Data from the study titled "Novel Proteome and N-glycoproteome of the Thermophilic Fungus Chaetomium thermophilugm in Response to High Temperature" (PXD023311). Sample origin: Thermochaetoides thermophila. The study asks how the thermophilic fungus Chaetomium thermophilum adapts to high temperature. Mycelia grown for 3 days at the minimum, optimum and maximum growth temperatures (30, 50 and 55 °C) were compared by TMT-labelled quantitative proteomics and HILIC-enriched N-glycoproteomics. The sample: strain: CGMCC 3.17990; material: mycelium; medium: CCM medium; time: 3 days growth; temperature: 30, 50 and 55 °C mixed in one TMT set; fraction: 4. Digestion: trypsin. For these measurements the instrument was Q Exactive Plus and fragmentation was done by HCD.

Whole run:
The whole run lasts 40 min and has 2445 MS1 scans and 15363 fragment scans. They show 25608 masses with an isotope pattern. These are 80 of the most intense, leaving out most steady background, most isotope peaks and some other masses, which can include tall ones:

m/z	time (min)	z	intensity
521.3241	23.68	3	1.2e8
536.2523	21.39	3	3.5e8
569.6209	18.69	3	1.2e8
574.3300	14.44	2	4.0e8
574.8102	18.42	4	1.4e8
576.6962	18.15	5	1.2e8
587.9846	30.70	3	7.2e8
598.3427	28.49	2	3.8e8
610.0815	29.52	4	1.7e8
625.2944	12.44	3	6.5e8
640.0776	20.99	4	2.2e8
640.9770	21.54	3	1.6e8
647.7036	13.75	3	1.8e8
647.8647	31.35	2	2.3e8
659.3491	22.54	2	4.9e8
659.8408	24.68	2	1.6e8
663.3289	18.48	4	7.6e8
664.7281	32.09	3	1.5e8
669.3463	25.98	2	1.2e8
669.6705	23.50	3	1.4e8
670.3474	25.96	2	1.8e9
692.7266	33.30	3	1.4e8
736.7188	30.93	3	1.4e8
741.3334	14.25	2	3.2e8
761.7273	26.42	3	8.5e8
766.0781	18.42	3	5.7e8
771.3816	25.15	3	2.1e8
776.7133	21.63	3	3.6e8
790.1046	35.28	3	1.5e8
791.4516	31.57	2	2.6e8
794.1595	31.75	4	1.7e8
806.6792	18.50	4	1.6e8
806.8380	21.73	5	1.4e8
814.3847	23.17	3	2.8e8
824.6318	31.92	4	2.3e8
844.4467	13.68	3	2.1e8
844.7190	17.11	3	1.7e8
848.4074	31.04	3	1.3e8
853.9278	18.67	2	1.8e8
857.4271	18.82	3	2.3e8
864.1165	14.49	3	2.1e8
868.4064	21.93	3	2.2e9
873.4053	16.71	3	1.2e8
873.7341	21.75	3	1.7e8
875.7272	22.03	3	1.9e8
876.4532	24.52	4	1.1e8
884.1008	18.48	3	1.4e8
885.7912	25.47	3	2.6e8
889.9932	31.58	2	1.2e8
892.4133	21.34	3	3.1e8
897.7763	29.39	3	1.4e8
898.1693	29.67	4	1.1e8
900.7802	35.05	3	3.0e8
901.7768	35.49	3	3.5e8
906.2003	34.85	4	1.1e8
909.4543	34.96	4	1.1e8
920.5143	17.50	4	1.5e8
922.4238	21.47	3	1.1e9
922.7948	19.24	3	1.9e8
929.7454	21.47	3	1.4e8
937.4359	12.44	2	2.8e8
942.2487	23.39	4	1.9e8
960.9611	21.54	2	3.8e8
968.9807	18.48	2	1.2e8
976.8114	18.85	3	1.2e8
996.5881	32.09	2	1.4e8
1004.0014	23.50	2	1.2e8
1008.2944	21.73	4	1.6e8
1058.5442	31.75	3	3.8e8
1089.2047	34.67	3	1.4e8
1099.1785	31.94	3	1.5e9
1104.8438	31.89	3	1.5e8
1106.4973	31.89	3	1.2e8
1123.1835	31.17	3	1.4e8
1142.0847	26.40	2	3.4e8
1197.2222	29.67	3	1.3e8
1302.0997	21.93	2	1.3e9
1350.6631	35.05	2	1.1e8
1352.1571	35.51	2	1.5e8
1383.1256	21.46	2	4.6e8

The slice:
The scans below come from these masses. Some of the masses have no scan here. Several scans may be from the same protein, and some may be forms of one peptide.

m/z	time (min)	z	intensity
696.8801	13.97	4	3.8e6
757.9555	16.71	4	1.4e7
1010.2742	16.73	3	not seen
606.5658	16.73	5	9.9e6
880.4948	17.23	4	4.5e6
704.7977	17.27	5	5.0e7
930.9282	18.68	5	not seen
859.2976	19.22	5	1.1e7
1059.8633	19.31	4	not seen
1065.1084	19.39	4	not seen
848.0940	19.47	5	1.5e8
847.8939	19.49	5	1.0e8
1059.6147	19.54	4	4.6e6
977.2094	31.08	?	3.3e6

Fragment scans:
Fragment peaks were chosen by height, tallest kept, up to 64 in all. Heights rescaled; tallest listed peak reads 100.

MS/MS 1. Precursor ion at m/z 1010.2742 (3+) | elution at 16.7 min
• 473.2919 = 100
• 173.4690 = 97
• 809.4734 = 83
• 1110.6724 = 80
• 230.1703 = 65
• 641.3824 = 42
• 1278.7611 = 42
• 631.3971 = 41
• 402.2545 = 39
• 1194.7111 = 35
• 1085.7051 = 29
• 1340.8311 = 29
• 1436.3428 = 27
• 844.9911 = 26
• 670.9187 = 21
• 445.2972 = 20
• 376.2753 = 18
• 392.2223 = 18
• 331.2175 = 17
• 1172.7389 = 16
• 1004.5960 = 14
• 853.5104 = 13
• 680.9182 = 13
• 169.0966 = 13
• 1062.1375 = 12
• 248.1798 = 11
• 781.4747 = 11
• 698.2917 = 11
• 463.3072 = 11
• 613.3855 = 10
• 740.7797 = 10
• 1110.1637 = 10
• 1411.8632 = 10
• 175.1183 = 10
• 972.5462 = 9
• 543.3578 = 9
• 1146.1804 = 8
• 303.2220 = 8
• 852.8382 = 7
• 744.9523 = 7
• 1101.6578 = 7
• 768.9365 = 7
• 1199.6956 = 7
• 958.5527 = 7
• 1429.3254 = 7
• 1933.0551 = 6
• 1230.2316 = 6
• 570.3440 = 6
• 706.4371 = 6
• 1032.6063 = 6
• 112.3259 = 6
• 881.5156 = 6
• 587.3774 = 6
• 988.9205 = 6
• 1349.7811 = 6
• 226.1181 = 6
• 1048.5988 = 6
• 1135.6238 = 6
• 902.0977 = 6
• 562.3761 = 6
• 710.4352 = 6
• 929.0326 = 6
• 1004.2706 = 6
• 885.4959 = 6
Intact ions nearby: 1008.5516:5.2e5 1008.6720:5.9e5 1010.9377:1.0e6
Match: (+229.16)-TAAPAPAPPK(+229.16)QEAPASPK(+229.16)PASK(+229.16)
How sure: very strong, 99%
Also possible: none
From: dihydrolipoyllysine-residue succinyltransferase (CTHT_0048180, G0SAX9, Chaetomium thermophilum)
Explained peaks: 473.2919 (b3) | 809.4734 (b7) | 1110.6724 (y15++) | 230.1703 (cleaved tag) | 641.3824 (b5) | 1278.7611 (y19++) | 631.3971 (y4) | 402.2545 (b2) | 1194.7111 (y17++) | 1085.7051 (y6) | 1340.8311 (y9) | 844.9911 (b13++) | 670.9187 (y9++) | 445.2972 (a3) | 376.2753 (y1) | 331.2175 (b1) | 1172.7389 (y7) | 1004.5960 (parent-NH3+++) | 680.9182 (b10++) | 169.0966 (internal-AP) | 1062.1375 (y14++) | 781.4747 (a7) | 463.3072 (y2) | 613.3855 (y4-H2O) | 1411.8632 (y10) | 972.5462 (b16++) | 543.3578 (y6++) | 1146.1804 (y16++) | 303.2220 (a1) | 852.8382 (y19+++) | 744.9523 (b11++) | 1101.6578 (y15-H2O++) | 1199.6956 (b18++) | 1230.2316 (y18++) | 570.3440 (b4) | 706.4371 (y10++) | 1349.7811 (y21++) | 710.4352 (internal-PASPK(+229.16)) | 929.0326 (b15++) | 1004.2706 (parent-H2O+++)

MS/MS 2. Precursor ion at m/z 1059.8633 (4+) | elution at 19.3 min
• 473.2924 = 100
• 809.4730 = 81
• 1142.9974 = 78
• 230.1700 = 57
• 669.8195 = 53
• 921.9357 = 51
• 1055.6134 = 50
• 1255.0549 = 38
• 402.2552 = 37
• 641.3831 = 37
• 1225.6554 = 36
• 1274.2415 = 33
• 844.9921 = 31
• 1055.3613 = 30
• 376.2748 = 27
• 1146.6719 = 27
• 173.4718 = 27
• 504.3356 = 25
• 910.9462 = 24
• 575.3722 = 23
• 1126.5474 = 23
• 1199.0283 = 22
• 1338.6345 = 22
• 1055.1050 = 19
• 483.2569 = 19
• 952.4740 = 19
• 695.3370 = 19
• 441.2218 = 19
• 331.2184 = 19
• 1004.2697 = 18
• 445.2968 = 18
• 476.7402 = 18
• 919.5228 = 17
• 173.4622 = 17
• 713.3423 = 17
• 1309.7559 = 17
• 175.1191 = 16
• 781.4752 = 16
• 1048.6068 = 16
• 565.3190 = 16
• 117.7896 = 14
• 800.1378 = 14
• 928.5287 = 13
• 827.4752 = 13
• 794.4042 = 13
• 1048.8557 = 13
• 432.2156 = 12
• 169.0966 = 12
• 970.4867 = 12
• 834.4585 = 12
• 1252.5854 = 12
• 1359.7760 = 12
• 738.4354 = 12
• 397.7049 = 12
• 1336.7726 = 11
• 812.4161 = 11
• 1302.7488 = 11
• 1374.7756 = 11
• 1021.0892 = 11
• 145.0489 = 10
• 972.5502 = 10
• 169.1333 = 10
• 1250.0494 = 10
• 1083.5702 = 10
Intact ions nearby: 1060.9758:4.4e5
Match: (+229.16)-TAAPAPAPPK(+229.16)QEAPASPK(+229.16)PASK(+229.16)PAETPAVTLGNR with an M+1 precursor
How sure: strong, 90%
Also possible: none
From: dihydrolipoyllysine-residue succinyltransferase (CTHT_0048180, G0SAX9, Chaetomium thermophilum)
Explained peaks: 473.2924 (b3) | 809.4730 (b7) | 1142.9974 (y27+++) | 230.1700 (cleaved tag) | 1055.6134 (parent-NH3++++ 13C) | 1255.0549 (y31+++) | 402.2552 (b2) | 641.3831 (b5) | 1225.6554 (y12) | 1274.2415 (y21++) | 844.9921 (b13++) | 1055.3613 (parent-NH3++++) | 1146.6719 (y18++) | 1199.0283 (y29+++) | 1055.1050 (parent-H2O++++) | 331.2184 (b1) | 1004.2697 (b22+++) | 445.2968 (a3) | 919.5228 (y16++) | 1309.7559 (y22++) | 175.1191 (y1) | 781.4752 (a7) | 800.1378 (b18+++) | 928.5287 (y9) | 827.4752 (y8) | 169.0966 (internal-AP) | 738.4354 (b6) | 972.5502 (b16++)

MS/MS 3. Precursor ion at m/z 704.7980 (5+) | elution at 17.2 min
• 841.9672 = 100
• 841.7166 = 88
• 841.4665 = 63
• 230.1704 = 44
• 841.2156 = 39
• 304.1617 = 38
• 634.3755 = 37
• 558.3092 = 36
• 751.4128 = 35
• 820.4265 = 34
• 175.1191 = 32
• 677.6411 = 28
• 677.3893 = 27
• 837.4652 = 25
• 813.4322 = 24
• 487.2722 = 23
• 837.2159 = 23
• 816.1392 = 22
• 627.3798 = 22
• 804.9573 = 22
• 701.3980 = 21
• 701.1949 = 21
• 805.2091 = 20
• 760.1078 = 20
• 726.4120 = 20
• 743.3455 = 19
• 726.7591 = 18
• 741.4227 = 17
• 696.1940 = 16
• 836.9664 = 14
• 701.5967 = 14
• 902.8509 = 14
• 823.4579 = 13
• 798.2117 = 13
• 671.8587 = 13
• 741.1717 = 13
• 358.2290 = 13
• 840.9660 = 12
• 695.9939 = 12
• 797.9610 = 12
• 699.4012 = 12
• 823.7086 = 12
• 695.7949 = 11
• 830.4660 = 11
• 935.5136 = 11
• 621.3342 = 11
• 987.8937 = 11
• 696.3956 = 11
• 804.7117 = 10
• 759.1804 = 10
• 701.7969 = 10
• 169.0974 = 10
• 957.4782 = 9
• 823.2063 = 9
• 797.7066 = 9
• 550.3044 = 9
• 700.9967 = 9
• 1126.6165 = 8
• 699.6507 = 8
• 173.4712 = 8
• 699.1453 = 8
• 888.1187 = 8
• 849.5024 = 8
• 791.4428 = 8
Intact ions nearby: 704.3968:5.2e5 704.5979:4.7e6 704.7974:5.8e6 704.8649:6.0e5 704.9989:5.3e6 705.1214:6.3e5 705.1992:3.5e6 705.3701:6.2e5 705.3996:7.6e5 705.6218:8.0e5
Match: (+229.16)-QEAPASPK(+229.16)PASK(+229.16)PAETPAVTLGNREER with an M+1 precursor
How sure: strong, 90%
Also possible: none
From: dihydrolipoyllysine-residue succinyltransferase (CTHT_0048180, G0SAX9, Chaetomium thermophilum)
Explained peaks: 230.1704 (cleaved tag) | 304.1617 (y2) | 634.3755 (b8++) | 558.3092 (b3) | 751.4128 (y19+++) | 820.4265 (y15++) | 175.1191 (y1) | 813.4322 (b6) | 487.2722 (b2) | 816.1392 (b18+++) | 627.3798 (b12+++) | 701.3980 (parent-NH3^5 13C) | 701.1949 (parent-NH3^5) | 760.1078 (b16+++) | 743.3455 (y6-NH3) | 701.5967 (parent-NH3^5 13C2) | 902.8509 (y21+++) | 671.8587 (y12++) | 358.2290 (b1) | 621.3342 (y11++) | 987.8937 (y24+++) | 701.7969 (parent-NH3^5 13C3) | 957.4782 (y8-NH3) | 700.9967 (parent-H2O^5) | 1126.6165 (y19++)

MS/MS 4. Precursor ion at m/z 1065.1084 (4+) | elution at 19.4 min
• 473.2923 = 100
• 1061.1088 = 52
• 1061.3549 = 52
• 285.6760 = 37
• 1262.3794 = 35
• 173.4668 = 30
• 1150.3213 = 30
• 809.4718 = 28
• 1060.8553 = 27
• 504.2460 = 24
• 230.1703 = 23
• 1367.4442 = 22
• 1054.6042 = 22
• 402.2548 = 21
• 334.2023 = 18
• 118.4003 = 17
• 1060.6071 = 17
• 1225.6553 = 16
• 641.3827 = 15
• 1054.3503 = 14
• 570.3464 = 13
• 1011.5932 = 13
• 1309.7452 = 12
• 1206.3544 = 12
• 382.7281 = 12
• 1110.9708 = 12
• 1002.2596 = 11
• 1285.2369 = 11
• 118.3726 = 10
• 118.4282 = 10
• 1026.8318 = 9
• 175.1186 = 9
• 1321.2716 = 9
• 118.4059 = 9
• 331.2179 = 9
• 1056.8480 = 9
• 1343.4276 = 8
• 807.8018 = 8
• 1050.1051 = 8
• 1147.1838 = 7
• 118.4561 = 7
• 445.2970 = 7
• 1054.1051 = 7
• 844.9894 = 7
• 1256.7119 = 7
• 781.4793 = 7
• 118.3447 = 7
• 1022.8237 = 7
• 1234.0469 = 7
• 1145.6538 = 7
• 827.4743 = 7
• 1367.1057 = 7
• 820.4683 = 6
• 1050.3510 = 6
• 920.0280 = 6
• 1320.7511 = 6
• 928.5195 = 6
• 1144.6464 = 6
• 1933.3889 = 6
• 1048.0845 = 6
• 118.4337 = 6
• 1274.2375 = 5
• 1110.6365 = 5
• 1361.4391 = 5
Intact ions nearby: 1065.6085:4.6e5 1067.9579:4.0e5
Match: (+229.16)-TAAPAPAPPK(+229.16)QEAPASPK(+229.16)PASK(+229.16)PAETPAVTLGNR and a sodium ion in place of a proton (+21.982 Da), position not fixed by the fragments
How sure: weak, 40%
Also possible: none
From: dihydrolipoyllysine-residue succinyltransferase (CTHT_0048180, G0SAX9, Chaetomium thermophilum), if the peptide is right
Explained peaks: 473.2923 (b3) | 1061.1088 (parent-NH3++++ 13C) | 1061.3549 (parent-NH3++++ 13C2) | 1262.3794 (y31+++) | 1150.3213 (y27+++) | 809.4718 (b7) | 1060.8553 (parent-NH3++++) | 230.1703 (cleaved tag) | 402.2548 (b2) | 1060.6071 (parent-H2O++++) | 1225.6553 (y12) | 641.3827 (b5) | 570.3464 (b4) | 1011.5932 (b22+++) | 1309.7452 (y22++) | 1206.3544 (y29+++) | 1110.9708 (b25+++ 13C) | 175.1186 (y1) | 331.2179 (b1) | 445.2970 (a3) | 781.4793 (a7) | 827.4743 (y8) | 820.4683 (b12++) | 928.5195 (y9) | 1274.2375 (y21++) | 1110.6365 (b25+++)

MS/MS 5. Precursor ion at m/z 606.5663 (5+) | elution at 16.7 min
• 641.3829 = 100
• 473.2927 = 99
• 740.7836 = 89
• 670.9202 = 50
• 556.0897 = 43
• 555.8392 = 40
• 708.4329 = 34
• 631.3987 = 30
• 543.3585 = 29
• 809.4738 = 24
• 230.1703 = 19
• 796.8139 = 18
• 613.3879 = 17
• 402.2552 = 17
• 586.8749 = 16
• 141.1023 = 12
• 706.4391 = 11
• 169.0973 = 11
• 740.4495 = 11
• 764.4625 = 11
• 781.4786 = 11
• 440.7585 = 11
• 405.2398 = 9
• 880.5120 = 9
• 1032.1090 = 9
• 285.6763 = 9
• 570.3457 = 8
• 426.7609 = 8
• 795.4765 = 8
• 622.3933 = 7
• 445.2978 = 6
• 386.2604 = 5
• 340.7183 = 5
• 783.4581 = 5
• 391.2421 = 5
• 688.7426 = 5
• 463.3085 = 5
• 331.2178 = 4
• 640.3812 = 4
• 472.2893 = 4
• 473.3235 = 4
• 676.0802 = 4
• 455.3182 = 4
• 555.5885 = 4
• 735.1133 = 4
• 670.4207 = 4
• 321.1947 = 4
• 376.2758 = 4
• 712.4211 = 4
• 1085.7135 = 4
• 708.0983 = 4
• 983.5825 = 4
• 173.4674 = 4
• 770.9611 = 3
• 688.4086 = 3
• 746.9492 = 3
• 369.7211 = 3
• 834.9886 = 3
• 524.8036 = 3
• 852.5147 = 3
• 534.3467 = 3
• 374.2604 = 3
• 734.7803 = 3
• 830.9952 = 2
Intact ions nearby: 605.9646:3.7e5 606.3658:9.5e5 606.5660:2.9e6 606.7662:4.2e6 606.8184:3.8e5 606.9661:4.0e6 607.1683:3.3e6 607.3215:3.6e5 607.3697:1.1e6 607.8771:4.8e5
Same neutral mass as scan 1, in a different charge state and at about the same time. The peaks in common include scan 1's b7, y1, y2, y4, y6, y6++, y9++ and y10++.
Match: (+229.16)-TAAPAPAPPK(+229.16)QEAPASPK(+229.16)PASK(+229.16)
How sure: very strong, 99%
Also possible: none
From: dihydrolipoyllysine-residue succinyltransferase (CTHT_0048180, G0SAX9, Chaetomium thermophilum)
Explained peaks: 641.3829 (b5) | 473.2927 (b3) | 740.7836 (y15+++) | 670.9202 (y9++) | 708.4329 (y14+++) | 631.3987 (y4) | 543.3585 (y6++) | 809.4738 (b7) | 230.1703 (cleaved tag) | 796.8139 (y17+++) | 613.3879 (y4-H2O) | 402.2552 (b2) | 586.8749 (y7++) | 141.1023 (internal-AP-CO) | 706.4391 (y10++) | 169.0973 (internal-AP) | 764.4625 (y16+++) | 781.4786 (a7) | 880.5120 (internal-PPK(+229.16)QEA) | 570.3457 (b4) | 622.3933 (y8++) | 445.2978 (a3) | 783.4581 (internal-PK(+229.16)QEA) | 463.3085 (y2) | 331.2178 (b1) | 676.0802 (y13+++) | 455.3182 (internal-PK(+229.16)) | 376.2758 (y1) | 712.4211 (internal-PK(+229.16)QE) | 1085.7135 (y6) | 770.9611 (y11++) | 834.9886 (y12++) | 534.3467 (y3) | 374.2604 (a2)

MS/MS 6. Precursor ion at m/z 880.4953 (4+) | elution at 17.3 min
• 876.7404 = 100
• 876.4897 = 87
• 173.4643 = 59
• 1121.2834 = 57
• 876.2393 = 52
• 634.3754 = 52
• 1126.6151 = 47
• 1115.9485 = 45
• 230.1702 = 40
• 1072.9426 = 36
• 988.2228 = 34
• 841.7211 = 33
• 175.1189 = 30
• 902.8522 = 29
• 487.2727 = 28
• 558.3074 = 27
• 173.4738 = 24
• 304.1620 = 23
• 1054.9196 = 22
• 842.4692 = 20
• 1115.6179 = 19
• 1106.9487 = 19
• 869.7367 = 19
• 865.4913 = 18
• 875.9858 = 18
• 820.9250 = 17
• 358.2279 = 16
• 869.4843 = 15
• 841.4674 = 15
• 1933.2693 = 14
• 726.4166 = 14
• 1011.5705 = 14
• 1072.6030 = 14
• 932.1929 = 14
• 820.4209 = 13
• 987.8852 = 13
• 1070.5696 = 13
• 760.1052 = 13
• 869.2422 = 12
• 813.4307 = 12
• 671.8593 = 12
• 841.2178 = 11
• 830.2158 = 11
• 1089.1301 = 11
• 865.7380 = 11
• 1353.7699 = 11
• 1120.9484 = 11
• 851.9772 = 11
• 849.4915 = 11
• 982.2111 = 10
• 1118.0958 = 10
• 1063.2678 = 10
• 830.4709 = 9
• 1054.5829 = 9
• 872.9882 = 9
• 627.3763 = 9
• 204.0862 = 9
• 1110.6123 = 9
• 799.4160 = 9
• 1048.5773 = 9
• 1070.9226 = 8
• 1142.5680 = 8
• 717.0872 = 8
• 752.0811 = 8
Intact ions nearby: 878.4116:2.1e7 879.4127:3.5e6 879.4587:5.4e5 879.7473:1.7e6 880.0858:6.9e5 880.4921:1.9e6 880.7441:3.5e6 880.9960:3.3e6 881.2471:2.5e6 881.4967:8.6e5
Match: (+229.16)-QEAPASPK(+229.16)PASK(+229.16)PAETPAVTLGNREER
How sure: strong, 90%
Also possible: none
From: dihydrolipoyllysine-residue succinyltransferase (CTHT_0048180, G0SAX9, Chaetomium thermophilum)
Explained peaks: 876.7404 (parent-NH3++++ 13C2) | 876.4897 (parent-NH3++++ 13C) | 876.2393 (parent-NH3++++) | 634.3754 (b8++) | 1126.6151 (y19++) | 1115.9485 (b26+++ 13C) | 230.1702 (cleaved tag) | 1072.9426 (b25+++ 13C) | 988.2228 (y24+++ 13C) | 175.1189 (y1) | 902.8522 (y21+++) | 487.2727 (b2) | 558.3074 (b3) | 304.1620 (y2) | 1054.9196 (y26+++ 13C) | 1115.6179 (b26+++) | 875.9858 (parent-H2O++++) | 820.9250 (y15++ 13C) | 358.2279 (b1) | 726.4166 (b15+++) | 1011.5705 (y25+++) | 1072.6030 (b25+++) | 820.4209 (y15++) | 987.8852 (y24+++) | 760.1052 (b16+++) | 813.4307 (b6) | 671.8593 (y12++) | 1089.1301 (b15++) | 1353.7699 (y21++) | 1118.0958 (y19-NH3++) | 1054.5829 (y26+++) | 627.3763 (b12+++)

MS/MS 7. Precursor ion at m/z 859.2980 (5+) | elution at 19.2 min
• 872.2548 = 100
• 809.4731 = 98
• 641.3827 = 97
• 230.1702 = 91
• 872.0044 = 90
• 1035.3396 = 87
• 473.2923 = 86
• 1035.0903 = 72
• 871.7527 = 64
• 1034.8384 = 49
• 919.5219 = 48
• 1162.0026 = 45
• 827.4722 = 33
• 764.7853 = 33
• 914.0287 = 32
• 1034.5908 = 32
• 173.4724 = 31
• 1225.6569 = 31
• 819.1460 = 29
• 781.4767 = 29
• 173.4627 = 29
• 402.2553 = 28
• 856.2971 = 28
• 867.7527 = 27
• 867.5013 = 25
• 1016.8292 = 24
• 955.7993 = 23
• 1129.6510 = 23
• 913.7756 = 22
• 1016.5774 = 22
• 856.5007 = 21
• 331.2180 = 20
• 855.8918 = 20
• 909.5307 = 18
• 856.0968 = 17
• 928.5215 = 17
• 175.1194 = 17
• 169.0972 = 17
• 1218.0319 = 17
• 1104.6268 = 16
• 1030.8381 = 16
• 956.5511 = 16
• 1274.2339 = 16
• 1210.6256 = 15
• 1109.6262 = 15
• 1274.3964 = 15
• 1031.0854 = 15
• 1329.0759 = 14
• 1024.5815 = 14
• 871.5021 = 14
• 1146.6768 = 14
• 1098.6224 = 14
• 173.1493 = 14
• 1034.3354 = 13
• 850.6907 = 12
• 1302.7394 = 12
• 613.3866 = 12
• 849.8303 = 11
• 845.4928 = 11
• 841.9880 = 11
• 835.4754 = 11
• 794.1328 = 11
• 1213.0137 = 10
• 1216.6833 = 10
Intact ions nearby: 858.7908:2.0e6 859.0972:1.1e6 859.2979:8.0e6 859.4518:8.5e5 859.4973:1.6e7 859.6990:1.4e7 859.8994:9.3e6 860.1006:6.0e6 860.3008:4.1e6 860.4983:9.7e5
Match: (+229.16)-TAAPAPAPPK(+229.16)QE(+57.02)APASPK(+229.16)PASK(+229.16)PAETPAVTLGNR
How sure: very weak, 35%
Also possible: none
From: dihydrolipoyllysine-residue succinyltransferase (CTHT_0048180, G0SAX9, Chaetomium thermophilum), if the peptide is right
Explained peaks: 809.4731 (b7) | 641.3827 (b5) | 230.1702 (cleaved tag) | 473.2923 (b3) | 919.5219 (y16++) | 1162.0026 (y27+++) | 827.4722 (y8) | 764.7853 (y18+++) | 1225.6569 (y12) | 819.1460 (b18+++) | 781.4767 (a7) | 402.2553 (b2) | 856.2971 (parent-NH3^5 13C2) | 1129.6510 (y26+++) | 856.5007 (parent-NH3^5 13C3) | 331.2180 (b1) | 855.8918 (parent-NH3^5) | 856.0968 (parent-NH3^5 13C) | 928.5215 (y9) | 175.1194 (y1) | 1218.0319 (y29+++) | 1274.2339 (y21++) | 1146.6768 (y18++) | 613.3866 (a5) | 849.8303 (y21+++) | 835.4754 (y14++)

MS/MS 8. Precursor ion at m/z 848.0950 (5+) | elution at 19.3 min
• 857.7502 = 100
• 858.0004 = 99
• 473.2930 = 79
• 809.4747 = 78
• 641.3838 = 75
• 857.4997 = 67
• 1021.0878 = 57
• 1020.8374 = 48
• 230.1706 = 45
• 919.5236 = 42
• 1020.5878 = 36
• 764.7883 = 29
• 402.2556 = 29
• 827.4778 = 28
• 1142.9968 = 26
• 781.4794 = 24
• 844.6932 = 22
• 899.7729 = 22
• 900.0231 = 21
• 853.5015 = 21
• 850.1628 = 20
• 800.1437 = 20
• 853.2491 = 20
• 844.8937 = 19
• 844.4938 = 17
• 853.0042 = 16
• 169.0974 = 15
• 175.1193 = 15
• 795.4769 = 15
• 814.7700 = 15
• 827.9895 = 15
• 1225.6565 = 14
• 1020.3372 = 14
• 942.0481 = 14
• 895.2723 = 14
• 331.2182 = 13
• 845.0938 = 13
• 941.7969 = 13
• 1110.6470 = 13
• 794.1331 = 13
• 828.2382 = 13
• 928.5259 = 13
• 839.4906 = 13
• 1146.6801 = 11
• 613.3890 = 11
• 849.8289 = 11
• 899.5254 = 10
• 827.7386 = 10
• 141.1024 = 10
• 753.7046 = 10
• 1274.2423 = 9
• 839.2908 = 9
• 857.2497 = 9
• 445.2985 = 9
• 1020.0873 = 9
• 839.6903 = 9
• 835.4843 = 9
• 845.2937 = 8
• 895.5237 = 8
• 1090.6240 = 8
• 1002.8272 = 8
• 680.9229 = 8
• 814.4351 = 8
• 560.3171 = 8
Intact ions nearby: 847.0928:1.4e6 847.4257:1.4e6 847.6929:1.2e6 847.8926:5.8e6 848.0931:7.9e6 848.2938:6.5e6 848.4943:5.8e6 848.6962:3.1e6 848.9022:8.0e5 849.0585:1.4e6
Match: (+229.16)-TAAPAPAPPK(+229.16)QEAPASPK(+229.16)PASK(+229.16)PAETPAVTLGNR with an M+1 precursor
How sure: very strong, 98%
Also possible: none
From: dihydrolipoyllysine-residue succinyltransferase (CTHT_0048180, G0SAX9, Chaetomium thermophilum)
Explained peaks: 473.2930 (b3) | 809.4747 (b7) | 641.3838 (b5) | 1021.0878 (b17++) | 230.1706 (cleaved tag) | 919.5236 (y16++) | 764.7883 (y18+++) | 402.2556 (b2) | 827.4778 (y8) | 1142.9968 (y27+++) | 781.4794 (a7) | 844.6932 (parent-NH3^5 13C) | 850.1628 (y21+++ 13C) | 800.1437 (b18+++) | 844.8937 (parent-NH3^5 13C2) | 844.4938 (parent-NH3^5) | 169.0974 (internal-AP) | 175.1193 (y1) | 1225.6565 (y12) | 331.2182 (b1) | 845.0938 (parent-NH3^5 13C3) | 1110.6470 (y26+++) | 928.5259 (y9) | 1146.6801 (y18++) | 613.3890 (a5) | 849.8289 (y21+++) | 141.1024 (internal-AP-CO) | 1274.2423 (y21++) | 445.2985 (a3) | 835.4843 (y14++) | 680.9229 (b10++) | 560.3171 (y5)

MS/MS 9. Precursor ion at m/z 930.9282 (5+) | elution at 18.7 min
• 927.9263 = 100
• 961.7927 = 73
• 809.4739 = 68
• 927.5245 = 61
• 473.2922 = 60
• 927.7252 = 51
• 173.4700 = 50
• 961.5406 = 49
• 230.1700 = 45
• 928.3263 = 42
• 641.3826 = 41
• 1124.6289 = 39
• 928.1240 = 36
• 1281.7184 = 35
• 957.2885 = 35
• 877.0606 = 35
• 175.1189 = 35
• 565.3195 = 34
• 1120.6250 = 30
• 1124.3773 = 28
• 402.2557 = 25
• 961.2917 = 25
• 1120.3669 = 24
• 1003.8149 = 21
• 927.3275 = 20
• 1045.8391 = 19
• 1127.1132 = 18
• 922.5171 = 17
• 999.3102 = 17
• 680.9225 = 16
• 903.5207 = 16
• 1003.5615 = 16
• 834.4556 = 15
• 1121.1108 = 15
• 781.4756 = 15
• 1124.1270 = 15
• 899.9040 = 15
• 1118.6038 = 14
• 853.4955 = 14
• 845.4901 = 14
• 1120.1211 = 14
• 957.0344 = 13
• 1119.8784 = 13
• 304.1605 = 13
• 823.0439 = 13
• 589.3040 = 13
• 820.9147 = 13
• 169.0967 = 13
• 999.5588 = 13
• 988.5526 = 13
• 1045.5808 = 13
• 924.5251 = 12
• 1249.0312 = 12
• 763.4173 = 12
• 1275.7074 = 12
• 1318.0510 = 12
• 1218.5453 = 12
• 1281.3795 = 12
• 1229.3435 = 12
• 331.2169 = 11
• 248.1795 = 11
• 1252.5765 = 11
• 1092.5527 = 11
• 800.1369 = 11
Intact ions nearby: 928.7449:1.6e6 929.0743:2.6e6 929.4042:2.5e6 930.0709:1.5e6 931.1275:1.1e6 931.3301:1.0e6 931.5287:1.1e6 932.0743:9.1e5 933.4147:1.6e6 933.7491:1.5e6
Relative to scan 1, this peptide measures about 1621.80 Da heavier. Recurring here: scan 1's b1, b2, b3, b5, b7 and b10++.
Match: (+229.16)-TAAPAPAPPK(+229.16)QEAPASPK(+229.16)PASK(+229.16)PAETPAVTLGN(+0.98)REER
How sure: moderate, 80%
Also possible: none
From: dihydrolipoyllysine-residue succinyltransferase (CTHT_0048180, G0SAX9, Chaetomium thermophilum), if the peptide is right
Explained peaks: 927.9263 (parent-NH3^5 13C2) | 809.4739 (b7) | 927.5245 (parent-NH3^5) | 473.2922 (b3) | 927.7252 (parent-NH3^5 13C) | 230.1700 (cleaved tag) | 641.3826 (b5) | 928.1240 (parent-NH3^5 13C3) | 1281.7184 (y30+++ 13C) | 175.1189 (y1) | 402.2557 (b2) | 927.3275 (parent-H2O^5) | 1127.1132 (y19++) | 680.9225 (b10++) | 1003.5615 (b9) | 781.4756 (a7) | 1118.6038 (y19-NH3++) | 304.1605 (y2) | 589.3040 (y4) | 820.9147 (y15++) | 999.5588 (y16++) | 1249.0312 (y29+++) | 1281.3795 (y30+++) | 331.2169 (b1) | 800.1369 (b18+++)

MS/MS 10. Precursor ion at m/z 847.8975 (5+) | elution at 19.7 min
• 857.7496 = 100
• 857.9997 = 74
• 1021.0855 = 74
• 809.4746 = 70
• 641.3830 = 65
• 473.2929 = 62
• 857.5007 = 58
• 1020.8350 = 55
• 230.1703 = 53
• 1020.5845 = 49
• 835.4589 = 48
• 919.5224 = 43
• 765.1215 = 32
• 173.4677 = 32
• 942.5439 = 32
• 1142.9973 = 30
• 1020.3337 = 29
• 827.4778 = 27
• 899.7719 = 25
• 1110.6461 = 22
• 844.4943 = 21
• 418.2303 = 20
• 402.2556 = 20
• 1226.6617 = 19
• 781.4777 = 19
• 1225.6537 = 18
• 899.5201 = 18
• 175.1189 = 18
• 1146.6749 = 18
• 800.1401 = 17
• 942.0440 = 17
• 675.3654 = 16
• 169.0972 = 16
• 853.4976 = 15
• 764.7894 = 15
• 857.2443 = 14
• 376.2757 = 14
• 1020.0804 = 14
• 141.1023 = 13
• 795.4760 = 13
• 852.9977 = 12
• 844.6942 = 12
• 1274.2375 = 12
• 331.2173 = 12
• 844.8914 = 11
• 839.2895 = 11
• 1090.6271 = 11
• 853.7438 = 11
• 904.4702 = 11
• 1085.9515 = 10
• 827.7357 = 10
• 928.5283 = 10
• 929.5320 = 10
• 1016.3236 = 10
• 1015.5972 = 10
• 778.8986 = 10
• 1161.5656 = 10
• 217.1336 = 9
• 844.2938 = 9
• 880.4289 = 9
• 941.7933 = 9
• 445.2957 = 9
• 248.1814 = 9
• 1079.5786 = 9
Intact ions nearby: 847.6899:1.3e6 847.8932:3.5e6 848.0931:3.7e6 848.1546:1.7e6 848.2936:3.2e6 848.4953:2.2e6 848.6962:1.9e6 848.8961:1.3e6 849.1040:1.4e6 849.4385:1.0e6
Relative to scan 1, this peptide measures about 1206.65 Da heavier. Recurring here: that scan's b1, b2, b3, b5 and b7. Shifted by that mass, divided by the ion's charge: that scan's y6++ to 1146.6749 (y18++ here), y9++ to 1274.2375 (y21++ here).
Match: (+229.16)-TAAPAPAPPK(+229.16)QEAPASPK(+229.16)PASK(+229.16)PAETPAVTLGNR
How sure: strong, 90%
Also possible: none
From: dihydrolipoyllysine-residue succinyltransferase (CTHT_0048180, G0SAX9, Chaetomium thermophilum)
Explained peaks: 1021.0855 (b17++) | 809.4746 (b7) | 641.3830 (b5) | 473.2929 (b3) | 230.1703 (cleaved tag) | 919.5224 (y16++) | 765.1215 (y18+++ 13C) | 1142.9973 (y27+++) | 827.4778 (y8) | 1110.6461 (y26+++) | 844.4943 (parent-NH3^5) | 402.2556 (b2) | 1226.6617 (y12 13C) | 781.4777 (a7) | 1225.6537 (y12) | 175.1189 (y1) | 1146.6749 (y18++) | 800.1401 (b18+++) | 764.7894 (y18+++) | 844.6942 (parent-NH3^5 13C) | 1274.2375 (y21++) | 331.2173 (b1) | 844.8914 (parent-NH3^5 13C2) | 928.5283 (y9) | 929.5320 (y9 13C) | 844.2938 (parent-H2O^5) | 445.2957 (a3)

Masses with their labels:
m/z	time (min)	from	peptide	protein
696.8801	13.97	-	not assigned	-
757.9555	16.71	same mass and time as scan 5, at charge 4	(+229.16)-TAAPAPAPPK(+229.16)QEAPASPK(+229.16)PASK(+229.16)	dihydrolipoyllysine-residue succinyltransferase (G0SAX9)
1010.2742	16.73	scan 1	(+229.16)-TAAPAPAPPK(+229.16)QEAPASPK(+229.16)PASK(+229.16)	dihydrolipoyllysine-residue succinyltransferase (G0SAX9)
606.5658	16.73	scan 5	(+229.16)-TAAPAPAPPK(+229.16)QEAPASPK(+229.16)PASK(+229.16)	dihydrolipoyllysine-residue succinyltransferase (G0SAX9)
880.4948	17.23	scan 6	(+229.16)-QEAPASPK(+229.16)PASK(+229.16)PAETPAVTLGNREER	dihydrolipoyllysine-residue succinyltransferase (G0SAX9)
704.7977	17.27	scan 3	(+229.16)-QEAPASPK(+229.16)PASK(+229.16)PAETPAVTLGNREER with an M+1 precursor	dihydrolipoyllysine-residue succinyltransferase (G0SAX9)
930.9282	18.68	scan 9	(+229.16)-TAAPAPAPPK(+229.16)QEAPASPK(+229.16)PASK(+229.16)PAETPAVTLGN(+0.98)REER (uncertain)	dihydrolipoyllysine-residue succinyltransferase (G0SAX9), if the peptide is right
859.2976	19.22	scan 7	(+229.16)-TAAPAPAPPK(+229.16)QE(+57.02)APASPK(+229.16)PASK(+229.16)PAETPAVTLGNR (only a guess)	dihydrolipoyllysine-residue succinyltransferase (G0SAX9), if the peptide is right
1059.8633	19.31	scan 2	(+229.16)-TAAPAPAPPK(+229.16)QEAPASPK(+229.16)PASK(+229.16)PAETPAVTLGNR with an M+1 precursor	dihydrolipoyllysine-residue succinyltransferase (G0SAX9)
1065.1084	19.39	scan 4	(+229.16)-TAAPAPAPPK(+229.16)QEAPASPK(+229.16)PASK(+229.16)PAETPAVTLGNR with a sodium ion in place of a proton (+21.982 Da) (unlocalised) (only a guess)	dihydrolipoyllysine-residue succinyltransferase (G0SAX9), if the peptide is right
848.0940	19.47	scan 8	(+229.16)-TAAPAPAPPK(+229.16)QEAPASPK(+229.16)PASK(+229.16)PAETPAVTLGNR with an M+1 precursor	dihydrolipoyllysine-residue succinyltransferase (G0SAX9)
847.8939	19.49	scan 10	(+229.16)-TAAPAPAPPK(+229.16)QEAPASPK(+229.16)PASK(+229.16)PAETPAVTLGNR	dihydrolipoyllysine-residue succinyltransferase (G0SAX9)
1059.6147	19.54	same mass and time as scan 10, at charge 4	(+229.16)-TAAPAPAPPK(+229.16)QEAPASPK(+229.16)PASK(+229.16)PAETPAVTLGNR	dihydrolipoyllysine-residue succinyltransferase (G0SAX9)
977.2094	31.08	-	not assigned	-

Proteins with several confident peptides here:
- Scans 1, 2, 3, 5, 6, 8 and 10: 3 peptides of dihydrolipoyllysine-residue succinyltransferase (CTHT_0048180, G0SAX9, Chaetomium thermophilum). These scans cover residues 154-190 of its 420 residues. Scans 4, 7 and 9 may belong here too.